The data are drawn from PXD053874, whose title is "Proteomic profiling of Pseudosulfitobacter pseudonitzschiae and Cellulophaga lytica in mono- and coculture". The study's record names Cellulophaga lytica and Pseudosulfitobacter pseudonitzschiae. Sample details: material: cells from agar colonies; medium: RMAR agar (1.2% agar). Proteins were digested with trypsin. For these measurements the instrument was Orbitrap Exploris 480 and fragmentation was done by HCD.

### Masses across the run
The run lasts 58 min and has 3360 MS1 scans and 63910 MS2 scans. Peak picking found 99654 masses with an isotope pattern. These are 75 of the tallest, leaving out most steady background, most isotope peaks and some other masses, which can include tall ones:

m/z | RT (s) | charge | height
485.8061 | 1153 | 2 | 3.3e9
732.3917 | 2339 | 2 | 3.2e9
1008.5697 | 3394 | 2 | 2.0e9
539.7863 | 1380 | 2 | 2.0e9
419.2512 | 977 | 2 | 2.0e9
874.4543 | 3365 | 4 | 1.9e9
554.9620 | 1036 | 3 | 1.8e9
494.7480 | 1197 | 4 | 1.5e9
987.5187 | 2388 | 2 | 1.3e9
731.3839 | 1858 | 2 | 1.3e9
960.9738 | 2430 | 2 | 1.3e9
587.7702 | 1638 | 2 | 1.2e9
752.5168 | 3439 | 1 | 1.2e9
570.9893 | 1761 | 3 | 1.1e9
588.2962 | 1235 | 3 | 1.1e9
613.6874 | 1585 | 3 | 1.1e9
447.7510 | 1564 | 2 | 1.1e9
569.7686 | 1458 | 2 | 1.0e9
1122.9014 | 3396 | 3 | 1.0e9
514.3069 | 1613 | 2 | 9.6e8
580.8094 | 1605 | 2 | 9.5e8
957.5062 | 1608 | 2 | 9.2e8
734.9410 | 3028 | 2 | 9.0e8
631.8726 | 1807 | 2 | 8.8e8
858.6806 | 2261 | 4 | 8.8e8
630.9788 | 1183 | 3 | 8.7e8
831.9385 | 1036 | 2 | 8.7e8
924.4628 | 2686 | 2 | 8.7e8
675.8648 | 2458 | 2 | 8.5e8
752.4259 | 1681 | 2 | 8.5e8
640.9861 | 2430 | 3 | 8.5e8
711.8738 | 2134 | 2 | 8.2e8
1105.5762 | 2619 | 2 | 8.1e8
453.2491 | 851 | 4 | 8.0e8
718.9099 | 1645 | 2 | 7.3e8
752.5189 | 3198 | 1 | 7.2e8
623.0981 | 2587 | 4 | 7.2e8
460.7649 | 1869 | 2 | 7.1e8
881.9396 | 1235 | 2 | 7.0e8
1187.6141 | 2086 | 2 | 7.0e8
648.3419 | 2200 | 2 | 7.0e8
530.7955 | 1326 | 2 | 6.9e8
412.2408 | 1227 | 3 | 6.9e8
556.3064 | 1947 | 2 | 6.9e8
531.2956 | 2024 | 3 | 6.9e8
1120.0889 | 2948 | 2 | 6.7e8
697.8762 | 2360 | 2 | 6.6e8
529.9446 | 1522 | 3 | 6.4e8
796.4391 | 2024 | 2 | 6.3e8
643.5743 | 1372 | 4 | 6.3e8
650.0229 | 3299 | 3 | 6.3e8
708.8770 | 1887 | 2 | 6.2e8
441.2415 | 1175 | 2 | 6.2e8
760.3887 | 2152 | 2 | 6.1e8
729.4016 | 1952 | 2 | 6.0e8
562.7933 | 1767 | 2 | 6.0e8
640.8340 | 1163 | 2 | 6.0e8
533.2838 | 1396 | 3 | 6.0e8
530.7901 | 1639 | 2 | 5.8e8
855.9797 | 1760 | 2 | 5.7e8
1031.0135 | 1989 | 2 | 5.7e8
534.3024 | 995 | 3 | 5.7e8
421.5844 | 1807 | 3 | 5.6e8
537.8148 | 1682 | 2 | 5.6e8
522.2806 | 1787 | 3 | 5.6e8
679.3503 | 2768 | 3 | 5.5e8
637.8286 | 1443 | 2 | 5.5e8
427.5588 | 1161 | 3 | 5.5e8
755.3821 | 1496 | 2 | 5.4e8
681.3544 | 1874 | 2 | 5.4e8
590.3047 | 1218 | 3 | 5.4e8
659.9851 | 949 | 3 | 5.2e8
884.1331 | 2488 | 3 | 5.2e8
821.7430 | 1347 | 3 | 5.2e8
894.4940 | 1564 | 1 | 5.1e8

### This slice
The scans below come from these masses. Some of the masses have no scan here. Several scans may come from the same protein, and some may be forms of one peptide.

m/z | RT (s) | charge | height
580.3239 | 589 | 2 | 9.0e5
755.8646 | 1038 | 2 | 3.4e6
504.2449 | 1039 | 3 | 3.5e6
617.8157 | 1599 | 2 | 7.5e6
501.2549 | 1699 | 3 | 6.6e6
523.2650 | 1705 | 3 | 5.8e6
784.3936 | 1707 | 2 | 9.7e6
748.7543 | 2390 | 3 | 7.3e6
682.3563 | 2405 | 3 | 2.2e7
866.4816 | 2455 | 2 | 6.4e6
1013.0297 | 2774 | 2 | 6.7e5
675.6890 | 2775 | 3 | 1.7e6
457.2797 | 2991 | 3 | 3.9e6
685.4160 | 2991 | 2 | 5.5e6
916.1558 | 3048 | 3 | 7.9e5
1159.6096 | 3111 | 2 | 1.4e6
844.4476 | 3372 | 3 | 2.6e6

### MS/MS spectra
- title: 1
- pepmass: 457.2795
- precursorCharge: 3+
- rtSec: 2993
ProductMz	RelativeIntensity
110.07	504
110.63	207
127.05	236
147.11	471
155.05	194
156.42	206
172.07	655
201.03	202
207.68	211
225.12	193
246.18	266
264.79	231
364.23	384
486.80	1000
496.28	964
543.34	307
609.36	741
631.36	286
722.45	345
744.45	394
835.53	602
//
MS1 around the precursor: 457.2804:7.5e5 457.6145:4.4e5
Matched peaks:
  110.07 imm(H)
  147.11 y1
  155.05 b2-NH3
  172.07 b2
  246.18 y2
  364.23 internal-LIH
  486.80 y8^2+
  496.28 y4
  543.34 y9^2+
  609.36 y5
  631.36 b6-NH3
  722.45 y6
  744.45 b7-NH3
  835.53 y7
Possible peptides:
- GNLIHLLLSYVK 99%
Protein: DNA 3'-5' helicase (Celly_1245, F0RGP4)

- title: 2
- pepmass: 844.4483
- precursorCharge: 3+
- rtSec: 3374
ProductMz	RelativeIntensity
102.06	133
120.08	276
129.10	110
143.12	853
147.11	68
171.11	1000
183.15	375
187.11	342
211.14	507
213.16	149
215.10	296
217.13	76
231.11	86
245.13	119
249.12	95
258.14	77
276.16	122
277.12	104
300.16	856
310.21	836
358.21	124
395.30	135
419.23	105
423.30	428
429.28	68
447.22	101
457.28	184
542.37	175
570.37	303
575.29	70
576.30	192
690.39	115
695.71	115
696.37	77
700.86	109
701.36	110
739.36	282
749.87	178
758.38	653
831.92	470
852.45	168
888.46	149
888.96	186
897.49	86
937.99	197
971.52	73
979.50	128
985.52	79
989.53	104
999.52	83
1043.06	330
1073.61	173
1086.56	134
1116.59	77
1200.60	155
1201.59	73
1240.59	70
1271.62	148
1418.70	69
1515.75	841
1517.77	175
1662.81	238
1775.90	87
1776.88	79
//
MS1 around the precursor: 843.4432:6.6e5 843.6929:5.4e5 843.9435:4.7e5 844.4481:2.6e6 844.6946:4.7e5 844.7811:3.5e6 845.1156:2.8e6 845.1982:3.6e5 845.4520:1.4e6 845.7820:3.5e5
Matched peaks:
  102.06 imm(E)
  120.08 imm(F)
  129.10 y1-H2O
  143.12 a2
  147.11 y1
  171.11 b2
  183.15 internal-PI-CO
  211.14 internal-PI
  213.16 internal-IV
  217.13 internal-FP-CO
  245.13 internal-FP
  249.12 internal-EF-CO
  258.14 y2-H2O
  276.16 y2
  277.12 internal-EF
  300.16 b3
  310.21 internal-PIV
  358.21 internal-FPI
  419.23 a4
  423.30 internal-PIVI
  447.22 b4
  457.28 internal-FPIV
  570.37 internal-PIVIF
  576.30 y5
  739.36 y6
  749.87 y13-NH3^2+
  758.38 y13^2+
  831.92 y14^2+
  852.45 y7
  888.46 y15^2+
  888.96 y15^2+ 13C
  937.99 y16^2+
  985.52 y17-H2O^2+
  999.52 y8
  1043.06 y18^2+
  1086.56 y9
  1116.59 y19^2+
  1200.60 y10
  1271.62 y11
  1418.70 y12
  1515.75 y13
  1662.81 y14
  1775.90 y15
Possible peptides:
- GLEFPIVIFPFANSFIYGKDEK 99%
Protein: DNA 3'-5' helicase (Celly_1245, F0RGP4)

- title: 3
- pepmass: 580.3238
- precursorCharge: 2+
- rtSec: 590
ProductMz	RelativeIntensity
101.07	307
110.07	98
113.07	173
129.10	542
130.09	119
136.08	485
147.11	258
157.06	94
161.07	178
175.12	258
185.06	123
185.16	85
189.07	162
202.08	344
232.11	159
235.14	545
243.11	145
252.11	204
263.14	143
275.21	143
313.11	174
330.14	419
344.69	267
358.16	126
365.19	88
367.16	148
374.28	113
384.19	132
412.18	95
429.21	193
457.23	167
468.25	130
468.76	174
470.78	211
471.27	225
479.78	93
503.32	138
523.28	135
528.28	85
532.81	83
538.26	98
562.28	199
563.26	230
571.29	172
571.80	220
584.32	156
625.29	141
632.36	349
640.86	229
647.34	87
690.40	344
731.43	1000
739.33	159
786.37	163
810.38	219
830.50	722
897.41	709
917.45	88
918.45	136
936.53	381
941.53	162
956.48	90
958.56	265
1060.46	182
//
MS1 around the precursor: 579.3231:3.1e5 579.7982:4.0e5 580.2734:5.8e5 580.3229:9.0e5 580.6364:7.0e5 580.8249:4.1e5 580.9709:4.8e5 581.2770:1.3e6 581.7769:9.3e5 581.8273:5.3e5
Matched peaks: no assignments
Possible peptides: not identified
Some peaks fit a peptide that may have been co-isolated: VYSANSGNYGK (2+), giving y1 147.11, b2 263.14, y5 538.26, y6 625.29, y7 739.33, y8 810.38, y9 897.41, y10 1060.46

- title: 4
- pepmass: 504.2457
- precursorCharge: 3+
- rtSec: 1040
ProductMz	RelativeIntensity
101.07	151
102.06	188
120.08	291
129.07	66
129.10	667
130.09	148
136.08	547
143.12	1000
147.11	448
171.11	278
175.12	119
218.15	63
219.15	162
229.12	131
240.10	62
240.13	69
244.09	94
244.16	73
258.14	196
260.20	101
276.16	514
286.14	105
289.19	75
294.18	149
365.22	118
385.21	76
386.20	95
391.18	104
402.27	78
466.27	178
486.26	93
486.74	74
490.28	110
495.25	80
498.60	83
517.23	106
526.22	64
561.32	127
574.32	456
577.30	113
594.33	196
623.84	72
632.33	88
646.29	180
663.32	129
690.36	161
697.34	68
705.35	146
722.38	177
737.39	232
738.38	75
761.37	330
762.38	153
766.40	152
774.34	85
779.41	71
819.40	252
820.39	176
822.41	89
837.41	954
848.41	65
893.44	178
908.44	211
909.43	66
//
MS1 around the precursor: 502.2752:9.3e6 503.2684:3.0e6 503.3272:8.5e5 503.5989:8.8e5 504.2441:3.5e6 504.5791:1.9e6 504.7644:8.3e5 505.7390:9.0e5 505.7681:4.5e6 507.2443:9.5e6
Matched peaks:
  101.07 imm(Q)
  102.06 imm(E)
  120.08 b2-H2O^2+
  129.10 y1-H2O
  130.09 y1-NH3
  136.08 imm(Y)
  147.11 y1
  218.15 y2
  240.13 b2-NH3
  286.14 internal-GDL
  289.19 y3
  386.20 b3
  402.27 y4
  574.32 y6
  646.29 b5
  737.39 y7
  774.34 b6
  848.41 y8-NH3
Possible peptides:
- KQEMEQYGDLAAK 99%
Protein: DNA 3'-5' helicase (Celly_1245, F0RGP4)

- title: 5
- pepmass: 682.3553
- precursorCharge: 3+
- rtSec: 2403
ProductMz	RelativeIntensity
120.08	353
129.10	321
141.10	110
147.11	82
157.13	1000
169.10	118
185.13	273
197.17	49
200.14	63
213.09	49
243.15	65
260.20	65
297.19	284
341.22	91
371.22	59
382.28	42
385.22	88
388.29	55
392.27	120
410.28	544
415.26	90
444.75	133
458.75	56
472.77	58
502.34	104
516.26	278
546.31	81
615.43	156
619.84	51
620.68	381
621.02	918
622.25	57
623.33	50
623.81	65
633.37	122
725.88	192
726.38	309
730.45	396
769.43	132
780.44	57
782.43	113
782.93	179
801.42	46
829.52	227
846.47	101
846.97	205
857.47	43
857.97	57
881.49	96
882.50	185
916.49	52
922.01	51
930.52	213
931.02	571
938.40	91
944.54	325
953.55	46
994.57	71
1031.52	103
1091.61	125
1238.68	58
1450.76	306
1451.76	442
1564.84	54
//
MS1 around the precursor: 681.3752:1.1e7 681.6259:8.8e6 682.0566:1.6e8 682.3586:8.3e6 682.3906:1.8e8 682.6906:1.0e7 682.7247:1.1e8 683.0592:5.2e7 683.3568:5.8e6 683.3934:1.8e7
Matched peaks: no assignments
Possible peptides: no peptide assigned
Some peaks fit a peptide that may have been co-isolated: ALPAKLPDFFDVDINKLK (3+), giving y1 147.11, b2 185.13, y2 260.20, y3 388.29, y4 502.34, y6 730.45, y7 829.52, y8 944.54, b9 953.55, y9 1091.61, y10 1238.68, y12 1450.76

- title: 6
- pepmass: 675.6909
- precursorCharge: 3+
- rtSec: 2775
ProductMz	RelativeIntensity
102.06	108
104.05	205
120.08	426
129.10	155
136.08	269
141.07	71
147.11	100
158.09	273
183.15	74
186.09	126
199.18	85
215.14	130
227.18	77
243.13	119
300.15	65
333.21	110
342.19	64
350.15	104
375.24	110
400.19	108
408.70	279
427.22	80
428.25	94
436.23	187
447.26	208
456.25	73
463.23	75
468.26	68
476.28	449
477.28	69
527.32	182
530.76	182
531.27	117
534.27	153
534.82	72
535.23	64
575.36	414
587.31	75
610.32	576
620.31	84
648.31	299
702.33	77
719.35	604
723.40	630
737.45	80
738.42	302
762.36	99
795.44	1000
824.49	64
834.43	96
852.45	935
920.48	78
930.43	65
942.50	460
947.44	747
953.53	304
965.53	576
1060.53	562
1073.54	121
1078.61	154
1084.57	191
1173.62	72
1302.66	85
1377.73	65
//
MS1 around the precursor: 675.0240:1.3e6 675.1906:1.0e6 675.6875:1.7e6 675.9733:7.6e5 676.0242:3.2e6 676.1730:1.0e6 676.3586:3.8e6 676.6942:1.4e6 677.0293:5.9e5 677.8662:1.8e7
Matched peaks:
  102.06 imm(E)
  104.05 imm(M)
  129.10 y1-H2O
  136.08 imm(Y)
  147.11 y1
  158.09 a2
  186.09 b2
  199.18 internal-LL-CO
  215.14 internal-LE-CO
  227.18 internal-LL
  243.13 internal-LE
  333.21 y3
  342.19 internal-PML
  350.15 internal-PDH
  400.19 b8-NH3^2+
  408.70 b8^2+
  447.26 y4
  463.23 internal-PDHI
  530.76 b10^2+
  534.27 internal-PDHIA
  535.23 b5
  587.31 b11^2+
  610.32 y5
  620.31 a6
  648.31 b6
  702.33 b7-NH3
  719.35 b7
  723.40 y6
  834.43 y7-H2O
  852.45 y7
  920.48 y16^2+
  930.43 b9-NH3
  947.44 b9
  965.53 y8
  1060.53 b10
  1078.61 y9
  1173.62 b11
  1302.66 b12
  1377.73 y12
Possible peptides:
- NAPDHIAPMLLEIYNSVK 99%
Protein: DNA 3'-5' helicase (Celly_1245, F0RGP4)

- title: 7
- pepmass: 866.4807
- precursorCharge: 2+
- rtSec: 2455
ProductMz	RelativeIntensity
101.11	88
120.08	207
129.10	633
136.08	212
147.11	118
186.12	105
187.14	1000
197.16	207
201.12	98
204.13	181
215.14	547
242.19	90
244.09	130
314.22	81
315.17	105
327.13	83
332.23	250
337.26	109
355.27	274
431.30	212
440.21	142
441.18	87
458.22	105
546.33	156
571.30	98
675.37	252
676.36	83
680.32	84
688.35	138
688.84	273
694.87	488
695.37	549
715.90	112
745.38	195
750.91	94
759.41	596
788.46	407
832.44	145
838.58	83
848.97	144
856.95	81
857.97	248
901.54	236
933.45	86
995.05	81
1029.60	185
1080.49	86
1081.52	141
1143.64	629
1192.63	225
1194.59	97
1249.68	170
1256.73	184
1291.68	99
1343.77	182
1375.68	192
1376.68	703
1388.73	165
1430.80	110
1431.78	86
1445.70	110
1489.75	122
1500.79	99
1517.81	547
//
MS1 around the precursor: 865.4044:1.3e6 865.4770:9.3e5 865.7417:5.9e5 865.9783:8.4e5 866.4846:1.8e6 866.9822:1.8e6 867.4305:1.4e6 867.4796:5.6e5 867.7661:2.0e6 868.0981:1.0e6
Matched peaks: no assignments
Possible peptides: no peptide assigned

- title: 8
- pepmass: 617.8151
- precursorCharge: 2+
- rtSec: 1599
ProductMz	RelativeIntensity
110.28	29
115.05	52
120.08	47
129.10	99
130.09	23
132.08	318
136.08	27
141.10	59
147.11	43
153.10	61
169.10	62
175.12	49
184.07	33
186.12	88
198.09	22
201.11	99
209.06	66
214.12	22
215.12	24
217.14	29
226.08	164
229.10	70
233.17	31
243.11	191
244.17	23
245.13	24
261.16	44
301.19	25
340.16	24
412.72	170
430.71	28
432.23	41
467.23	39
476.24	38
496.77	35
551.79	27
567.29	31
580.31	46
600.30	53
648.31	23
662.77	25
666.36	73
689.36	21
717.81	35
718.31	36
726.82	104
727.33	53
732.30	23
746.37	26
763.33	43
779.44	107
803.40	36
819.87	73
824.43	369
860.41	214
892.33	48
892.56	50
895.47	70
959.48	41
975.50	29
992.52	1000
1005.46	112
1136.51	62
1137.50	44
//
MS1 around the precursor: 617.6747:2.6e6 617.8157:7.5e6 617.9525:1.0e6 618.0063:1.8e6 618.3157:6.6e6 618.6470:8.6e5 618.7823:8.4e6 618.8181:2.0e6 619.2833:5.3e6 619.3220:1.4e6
Matched peaks:
  120.08 imm(F)
  136.08 imm(Y)
  141.10 internal-PA-CO
  169.10 internal-PA
  175.12 y1
  215.12 a2
  217.14 internal-PF-CO
  226.08 b2-NH3
  233.17 internal-FI-CO
  243.11 b2
  245.13 internal-PF
  261.16 internal-FI
  340.16 b3
  412.72 y6^2+
  467.23 y3
  496.77 y8^2+
  551.79 y9-H2O^2+
  580.31 y4
  824.43 y6
  895.47 y7
  975.50 y8-NH3
  992.52 y8
Possible peptides:
- NQPAPFIYER 99%
Protein: DNA 3'-5' helicase (Celly_1245, F0RGP4)
Further peaks fit a co-eluting peptide: TSQLHVLIVGGGNVAEEK (3+), giving y1 147.11, y4 476.24, b5 567.29, b6 666.36, y7 746.37, b7 779.44, y9 860.41, y10 959.48

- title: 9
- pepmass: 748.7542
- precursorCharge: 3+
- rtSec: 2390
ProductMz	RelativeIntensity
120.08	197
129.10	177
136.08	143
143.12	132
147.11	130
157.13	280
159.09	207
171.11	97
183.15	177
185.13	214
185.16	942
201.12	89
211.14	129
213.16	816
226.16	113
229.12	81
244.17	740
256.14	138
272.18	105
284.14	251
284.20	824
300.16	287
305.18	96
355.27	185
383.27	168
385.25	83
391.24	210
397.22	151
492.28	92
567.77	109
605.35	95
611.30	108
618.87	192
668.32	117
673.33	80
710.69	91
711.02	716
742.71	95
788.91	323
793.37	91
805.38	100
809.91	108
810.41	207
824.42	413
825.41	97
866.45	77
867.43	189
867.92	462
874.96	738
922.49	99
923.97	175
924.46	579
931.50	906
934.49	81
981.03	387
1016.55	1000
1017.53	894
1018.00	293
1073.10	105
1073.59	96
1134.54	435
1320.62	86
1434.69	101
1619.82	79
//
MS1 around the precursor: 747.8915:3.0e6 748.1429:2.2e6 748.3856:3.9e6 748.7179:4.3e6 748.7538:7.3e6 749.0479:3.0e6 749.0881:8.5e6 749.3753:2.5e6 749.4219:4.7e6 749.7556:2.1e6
Matched peaks:
  120.08 imm(F)
  129.10 y1-H2O
  143.12 internal-AV-CO
  147.11 y1
  171.11 internal-AV
  185.16 a2
  213.16 b2
  226.16 y2-H2O
  244.17 y2
  284.20 b3
  355.27 a4
  383.27 b4
  385.25 internal-AVLT
  391.24 y3
  492.28 y4
  788.91 y13^2+
  824.42 y14^2+
  866.45 y15-NH3^2+
  874.96 y15^2+
  922.49 y16-H2O^2+
  931.50 y16^2+
  981.03 y17^2+
  1016.55 y18^2+
Possible peptides:
- VLAVLTAPVREDFNNLTFPK 99%
Protein: LPS export ABC transporter periplasmic protein LptC (Celly_0799, F0RCF4)

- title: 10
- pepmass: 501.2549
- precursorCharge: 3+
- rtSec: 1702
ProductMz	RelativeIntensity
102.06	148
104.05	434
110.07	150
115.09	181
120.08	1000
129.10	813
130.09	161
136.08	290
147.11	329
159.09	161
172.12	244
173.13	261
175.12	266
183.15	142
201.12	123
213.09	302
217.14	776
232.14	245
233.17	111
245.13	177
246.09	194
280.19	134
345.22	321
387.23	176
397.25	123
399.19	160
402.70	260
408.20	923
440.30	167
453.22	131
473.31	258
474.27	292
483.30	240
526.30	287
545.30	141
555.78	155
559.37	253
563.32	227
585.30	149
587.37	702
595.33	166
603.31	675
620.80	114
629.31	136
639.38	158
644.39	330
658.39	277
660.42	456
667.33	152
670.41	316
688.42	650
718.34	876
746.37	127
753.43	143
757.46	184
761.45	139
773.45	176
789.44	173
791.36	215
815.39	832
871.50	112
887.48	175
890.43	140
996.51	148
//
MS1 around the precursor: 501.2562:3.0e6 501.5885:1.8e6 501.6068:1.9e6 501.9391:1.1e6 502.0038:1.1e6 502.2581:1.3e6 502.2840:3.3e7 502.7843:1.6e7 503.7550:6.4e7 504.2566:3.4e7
Matched peaks:
  102.06 imm(E)
  104.05 imm(M)
  110.07 imm(H)
  120.08 imm(F)
  129.10 y1-H2O
  130.09 y1-NH3
  147.11 y1
  217.14 a2
  245.13 b2
  397.25 y3
  526.30 y4
  555.78 y9^2+
  620.80 y10-NH3^2+
  629.31 y10^2+
  639.38 y5
  753.43 y6
  996.51 y8
Possible peptides:
- MLFNENNIEHLK 99%
Protein: DNA 3'-5' helicase (Celly_1245, F0RGP4)

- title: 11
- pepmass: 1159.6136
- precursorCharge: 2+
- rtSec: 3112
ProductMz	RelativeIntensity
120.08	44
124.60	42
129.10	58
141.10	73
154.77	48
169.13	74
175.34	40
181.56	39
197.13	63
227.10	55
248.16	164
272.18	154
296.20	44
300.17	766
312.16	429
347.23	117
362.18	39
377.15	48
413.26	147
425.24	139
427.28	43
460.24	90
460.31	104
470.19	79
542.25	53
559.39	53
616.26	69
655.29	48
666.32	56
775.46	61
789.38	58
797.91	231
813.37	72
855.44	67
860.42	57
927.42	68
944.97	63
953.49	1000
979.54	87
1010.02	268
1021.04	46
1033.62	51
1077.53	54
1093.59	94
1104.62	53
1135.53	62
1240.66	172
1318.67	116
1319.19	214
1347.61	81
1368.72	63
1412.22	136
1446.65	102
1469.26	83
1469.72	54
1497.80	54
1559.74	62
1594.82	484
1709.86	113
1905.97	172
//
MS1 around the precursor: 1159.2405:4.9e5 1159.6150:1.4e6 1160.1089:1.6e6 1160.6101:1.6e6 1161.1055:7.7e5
Matched peaks:
  120.08 imm(F)
  129.10 y1-H2O
  169.13 internal-PV-CO
  197.13 internal-PV
  227.10 internal-PE
  248.16 y2
  272.18 a2
  300.17 b2
  312.16 internal-PVD
  347.23 y3
  413.26 b3
  425.24 internal-LPVD
  460.31 y4
  470.19 internal-DPEQ
  559.39 y5
  666.32 internal-PVDPEQ
  775.46 y7
  797.91 y14^2+
  855.44 y15^2+
  944.97 y17-NH3^2+
  953.49 y17^2+
  979.54 y9
  1010.02 y18^2+
  1093.59 y10
  1240.66 y11
  1368.72 y12
  1594.82 y14
  1709.86 y15
  1905.97 y17
Possible peptides:
- IWLPVDPEQFNGFSEVLVTK 99%
Protein: DNA 3'-5' helicase (Celly_1245, F0RGP4)

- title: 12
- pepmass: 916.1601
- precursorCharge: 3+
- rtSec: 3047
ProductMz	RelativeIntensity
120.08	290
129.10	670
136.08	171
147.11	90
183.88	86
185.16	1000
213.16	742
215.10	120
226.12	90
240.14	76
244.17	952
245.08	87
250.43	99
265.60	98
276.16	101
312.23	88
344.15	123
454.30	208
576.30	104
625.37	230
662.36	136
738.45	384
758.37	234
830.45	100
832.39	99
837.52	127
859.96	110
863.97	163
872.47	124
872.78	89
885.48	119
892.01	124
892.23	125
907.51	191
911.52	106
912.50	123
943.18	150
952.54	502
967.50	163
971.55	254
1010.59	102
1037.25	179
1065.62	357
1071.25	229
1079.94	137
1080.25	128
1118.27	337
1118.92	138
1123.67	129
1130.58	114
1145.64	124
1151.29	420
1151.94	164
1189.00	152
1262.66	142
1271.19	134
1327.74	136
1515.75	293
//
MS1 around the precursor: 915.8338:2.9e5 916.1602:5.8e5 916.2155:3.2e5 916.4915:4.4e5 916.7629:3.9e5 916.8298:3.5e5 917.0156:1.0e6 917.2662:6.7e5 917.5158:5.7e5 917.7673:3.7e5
Relative to scan 2, this peptide measures about 215.14 Da heavier. Recurring here: scan 2's y1, y2, y5, y13 and y13^2+. Shifted by that mass: scan 2's b4 to 662.36 (b6 here).
Matched peaks:
  120.08 imm(F)
  129.10 y1-H2O
  136.08 imm(Y)
  147.11 y1
  276.16 y2
  576.30 y5
  662.36 b6
  758.37 y13^2+
  872.47 b8
  971.55 b9
  1515.75 y13
Possible peptides:
- SKGLEFPIVIFPFANSFIYGKDEK 85%
Protein: DNA 3'-5' helicase (Celly_1245, F0RGP4)

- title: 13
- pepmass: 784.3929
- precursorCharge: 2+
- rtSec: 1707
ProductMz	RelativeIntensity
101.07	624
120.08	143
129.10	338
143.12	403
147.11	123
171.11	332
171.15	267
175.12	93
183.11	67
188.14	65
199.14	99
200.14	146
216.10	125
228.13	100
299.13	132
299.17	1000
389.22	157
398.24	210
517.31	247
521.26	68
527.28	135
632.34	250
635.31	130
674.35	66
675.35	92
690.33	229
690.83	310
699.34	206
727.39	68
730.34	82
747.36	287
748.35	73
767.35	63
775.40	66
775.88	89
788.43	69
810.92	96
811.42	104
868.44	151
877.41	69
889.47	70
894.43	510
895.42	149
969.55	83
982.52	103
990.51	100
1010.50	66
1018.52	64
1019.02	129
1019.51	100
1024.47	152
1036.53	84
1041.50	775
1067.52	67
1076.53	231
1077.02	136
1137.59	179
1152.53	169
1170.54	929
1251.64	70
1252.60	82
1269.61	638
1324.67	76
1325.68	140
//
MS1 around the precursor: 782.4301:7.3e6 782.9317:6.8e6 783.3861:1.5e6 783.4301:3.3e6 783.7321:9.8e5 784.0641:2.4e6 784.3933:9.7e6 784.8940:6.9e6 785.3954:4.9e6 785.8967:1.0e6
Matched peaks:
  101.07 imm(Q)
  120.08 imm(F)
  129.10 y1-H2O
  143.12 a2
  147.11 y1
  171.11 b2
  200.14 internal-QV-CO
  228.13 internal-QV
  299.17 b3
  389.22 y3
  398.24 b4
  517.31 y4
  527.28 b5
  632.34 y5
  635.31 y10^2+
  674.35 b6
  690.33 y11-H2O^2+
  690.83 y11-NH3^2+
  699.34 y11^2+
  730.34 y6-NH3
  747.36 y6
  775.88 precursor-NH3^2+
  877.41 y7-NH3
  894.43 y7
  1024.47 y8-NH3
  1041.50 y8
  1152.53 y9-H2O
  1170.54 y9
  1269.61 y10
Possible peptides:
- GLQVEFFDDKNQK 99%
Protein: LPS export ABC transporter periplasmic protein LptC (Celly_0799, F0RCF4)

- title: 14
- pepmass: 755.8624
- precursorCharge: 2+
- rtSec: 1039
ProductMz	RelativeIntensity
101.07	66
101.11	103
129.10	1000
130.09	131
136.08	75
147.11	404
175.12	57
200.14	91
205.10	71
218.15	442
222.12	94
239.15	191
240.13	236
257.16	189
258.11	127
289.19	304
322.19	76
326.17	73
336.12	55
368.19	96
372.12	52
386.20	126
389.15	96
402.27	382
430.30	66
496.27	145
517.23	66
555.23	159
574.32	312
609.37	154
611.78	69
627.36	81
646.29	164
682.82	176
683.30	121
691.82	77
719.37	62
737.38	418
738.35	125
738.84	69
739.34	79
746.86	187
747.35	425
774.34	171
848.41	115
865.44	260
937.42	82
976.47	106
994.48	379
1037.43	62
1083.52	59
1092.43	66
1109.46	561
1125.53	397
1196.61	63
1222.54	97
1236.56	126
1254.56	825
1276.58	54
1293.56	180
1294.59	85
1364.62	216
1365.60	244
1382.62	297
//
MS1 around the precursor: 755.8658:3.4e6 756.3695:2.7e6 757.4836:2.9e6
Same neutral mass as scan 4, in a different charge state and at about the same time. The peaks in common include scan 4's b5, b6, y1, y2, y3, y4, y6 and y7.
Matched peaks:
  101.07 imm(Q)
  101.11 a1
  129.10 y1-H2O
  130.09 y1-NH3
  136.08 imm(Y)
  147.11 y1
  200.14 y2-H2O
  218.15 y2
  239.15 b2-H2O
  240.13 b2-NH3
  257.16 b2
  258.11 internal-QE
  289.19 y3
  336.12 internal-YGD
  368.19 b3-H2O
  386.20 b3
  389.15 internal-QEM
  402.27 y4
  555.23 b9^2+
  574.32 y6
  611.78 b10^2+
  646.29 b5
  682.82 b12^2+
  683.30 y12-NH3^2+
  691.82 y12^2+
  719.37 y7-H2O
  737.38 y7
  746.86 precursor-H2O^2+
  747.35 precursor-NH3^2+
  774.34 b6
  848.41 y8-NH3
  865.44 y8
  937.42 b7
  976.47 y9-H2O
  994.48 y9
  1092.43 b9-NH3
  1109.46 b9
  1125.53 y10
  1222.54 b10
  1236.56 y11-H2O
  1254.56 y11
  1293.56 b11
  1364.62 b12
  1365.60 y12-NH3
  1382.62 y12
Possible peptides:
- KQEMEQYGDLAAK 99%
Protein: DNA 3'-5' helicase (Celly_1245, F0RGP4)

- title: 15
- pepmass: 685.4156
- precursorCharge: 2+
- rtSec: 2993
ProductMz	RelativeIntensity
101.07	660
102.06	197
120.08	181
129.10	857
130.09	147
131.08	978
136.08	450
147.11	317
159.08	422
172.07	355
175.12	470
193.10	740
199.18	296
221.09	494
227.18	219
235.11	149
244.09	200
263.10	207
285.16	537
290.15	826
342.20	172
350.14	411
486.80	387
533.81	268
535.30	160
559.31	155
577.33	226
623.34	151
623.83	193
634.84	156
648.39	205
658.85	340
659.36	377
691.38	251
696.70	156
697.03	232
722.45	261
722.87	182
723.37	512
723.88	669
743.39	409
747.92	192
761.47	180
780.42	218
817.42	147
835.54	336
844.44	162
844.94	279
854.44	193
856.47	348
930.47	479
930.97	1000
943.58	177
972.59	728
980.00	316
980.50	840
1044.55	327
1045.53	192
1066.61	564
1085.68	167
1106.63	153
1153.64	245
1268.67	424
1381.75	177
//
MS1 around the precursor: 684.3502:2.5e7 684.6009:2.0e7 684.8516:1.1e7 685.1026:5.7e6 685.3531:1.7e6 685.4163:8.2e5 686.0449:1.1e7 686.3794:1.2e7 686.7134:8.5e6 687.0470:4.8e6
The same neutral mass as scan 1, in a different charge state and at about the same time. The peaks in common include scan 1's b2, y1, y6, y7 and y8^2+.
Matched peaks:
  129.10 y1-H2O
  130.09 y1-NH3
  136.08 imm(Y)
  147.11 y1
  172.07 b2
  285.16 b3
  486.80 y8^2+
  535.30 b5
  648.39 b6
  722.45 y6
  761.47 b7
  835.54 y7
  943.58 b9-H2O
  972.59 y8
  1085.68 y9
  1106.63 b10-H2O
Possible peptides:
- GNLIHLLLSYVK 99%
Protein: DNA 3'-5' helicase (Celly_1245, F0RGP4)
Further peaks fit a co-eluting peptide: GYEVLLLDSPIISHLMQK (3+), giving b2 221.09, b3 350.14, y6 743.39, y7 856.47, y9 1066.61, y10 1153.64, y11 1268.67, y12 1381.75

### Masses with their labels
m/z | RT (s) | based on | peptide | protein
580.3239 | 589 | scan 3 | not assigned | -
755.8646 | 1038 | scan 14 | KQEMEQYGDLAAK | DNA 3'-5' helicase (F0RGP4)
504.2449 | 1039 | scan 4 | KQEMEQYGDLAAK | DNA 3'-5' helicase (F0RGP4)
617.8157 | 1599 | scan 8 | NQPAPFIYER | DNA 3'-5' helicase (F0RGP4)
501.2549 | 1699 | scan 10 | MLFNENNIEHLK | DNA 3'-5' helicase (F0RGP4)
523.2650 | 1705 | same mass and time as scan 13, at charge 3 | GLQVEFFDDKNQK | LPS export ABC transporter periplasmic protein LptC (F0RCF4)
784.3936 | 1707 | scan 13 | GLQVEFFDDKNQK | LPS export ABC transporter periplasmic protein LptC (F0RCF4)
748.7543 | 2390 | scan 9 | VLAVLTAPVREDFNNLTFPK | LPS export ABC transporter periplasmic protein LptC (F0RCF4)
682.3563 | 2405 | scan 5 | not assigned | -
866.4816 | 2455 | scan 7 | not assigned | -
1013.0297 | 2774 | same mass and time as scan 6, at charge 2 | NAPDHIAPMLLEIYNSVK | DNA 3'-5' helicase (F0RGP4)
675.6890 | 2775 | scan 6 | NAPDHIAPMLLEIYNSVK | DNA 3'-5' helicase (F0RGP4)
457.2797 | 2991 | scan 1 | GNLIHLLLSYVK | DNA 3'-5' helicase (F0RGP4)
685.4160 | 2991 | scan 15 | GNLIHLLLSYVK | DNA 3'-5' helicase (F0RGP4)
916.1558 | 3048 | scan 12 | SKGLEFPIVIFPFANSFIYGKDEK | DNA 3'-5' helicase (F0RGP4)
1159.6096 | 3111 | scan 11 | IWLPVDPEQFNGFSEVLVTK | DNA 3'-5' helicase (F0RGP4)
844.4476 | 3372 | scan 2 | GLEFPIVIFPFANSFIYGKDEK | DNA 3'-5' helicase (F0RGP4)

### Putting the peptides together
- Scans 1, 2, 4, 6, 8, 10, 11, 12, 14 and 15: 8 peptides of DNA 3'-5' helicase (Celly_1245, F0RGP4). These scans cover residues 193-204, 296-313, 367-376, 724-780 and 902-913 of its 1039 residues.
- Scans 9 and 13: 2 peptides of LPS export ABC transporter periplasmic protein LptC (Celly_0799, F0RCF4). These scans cover residues 52-71 and 77-89 of its 183 residues.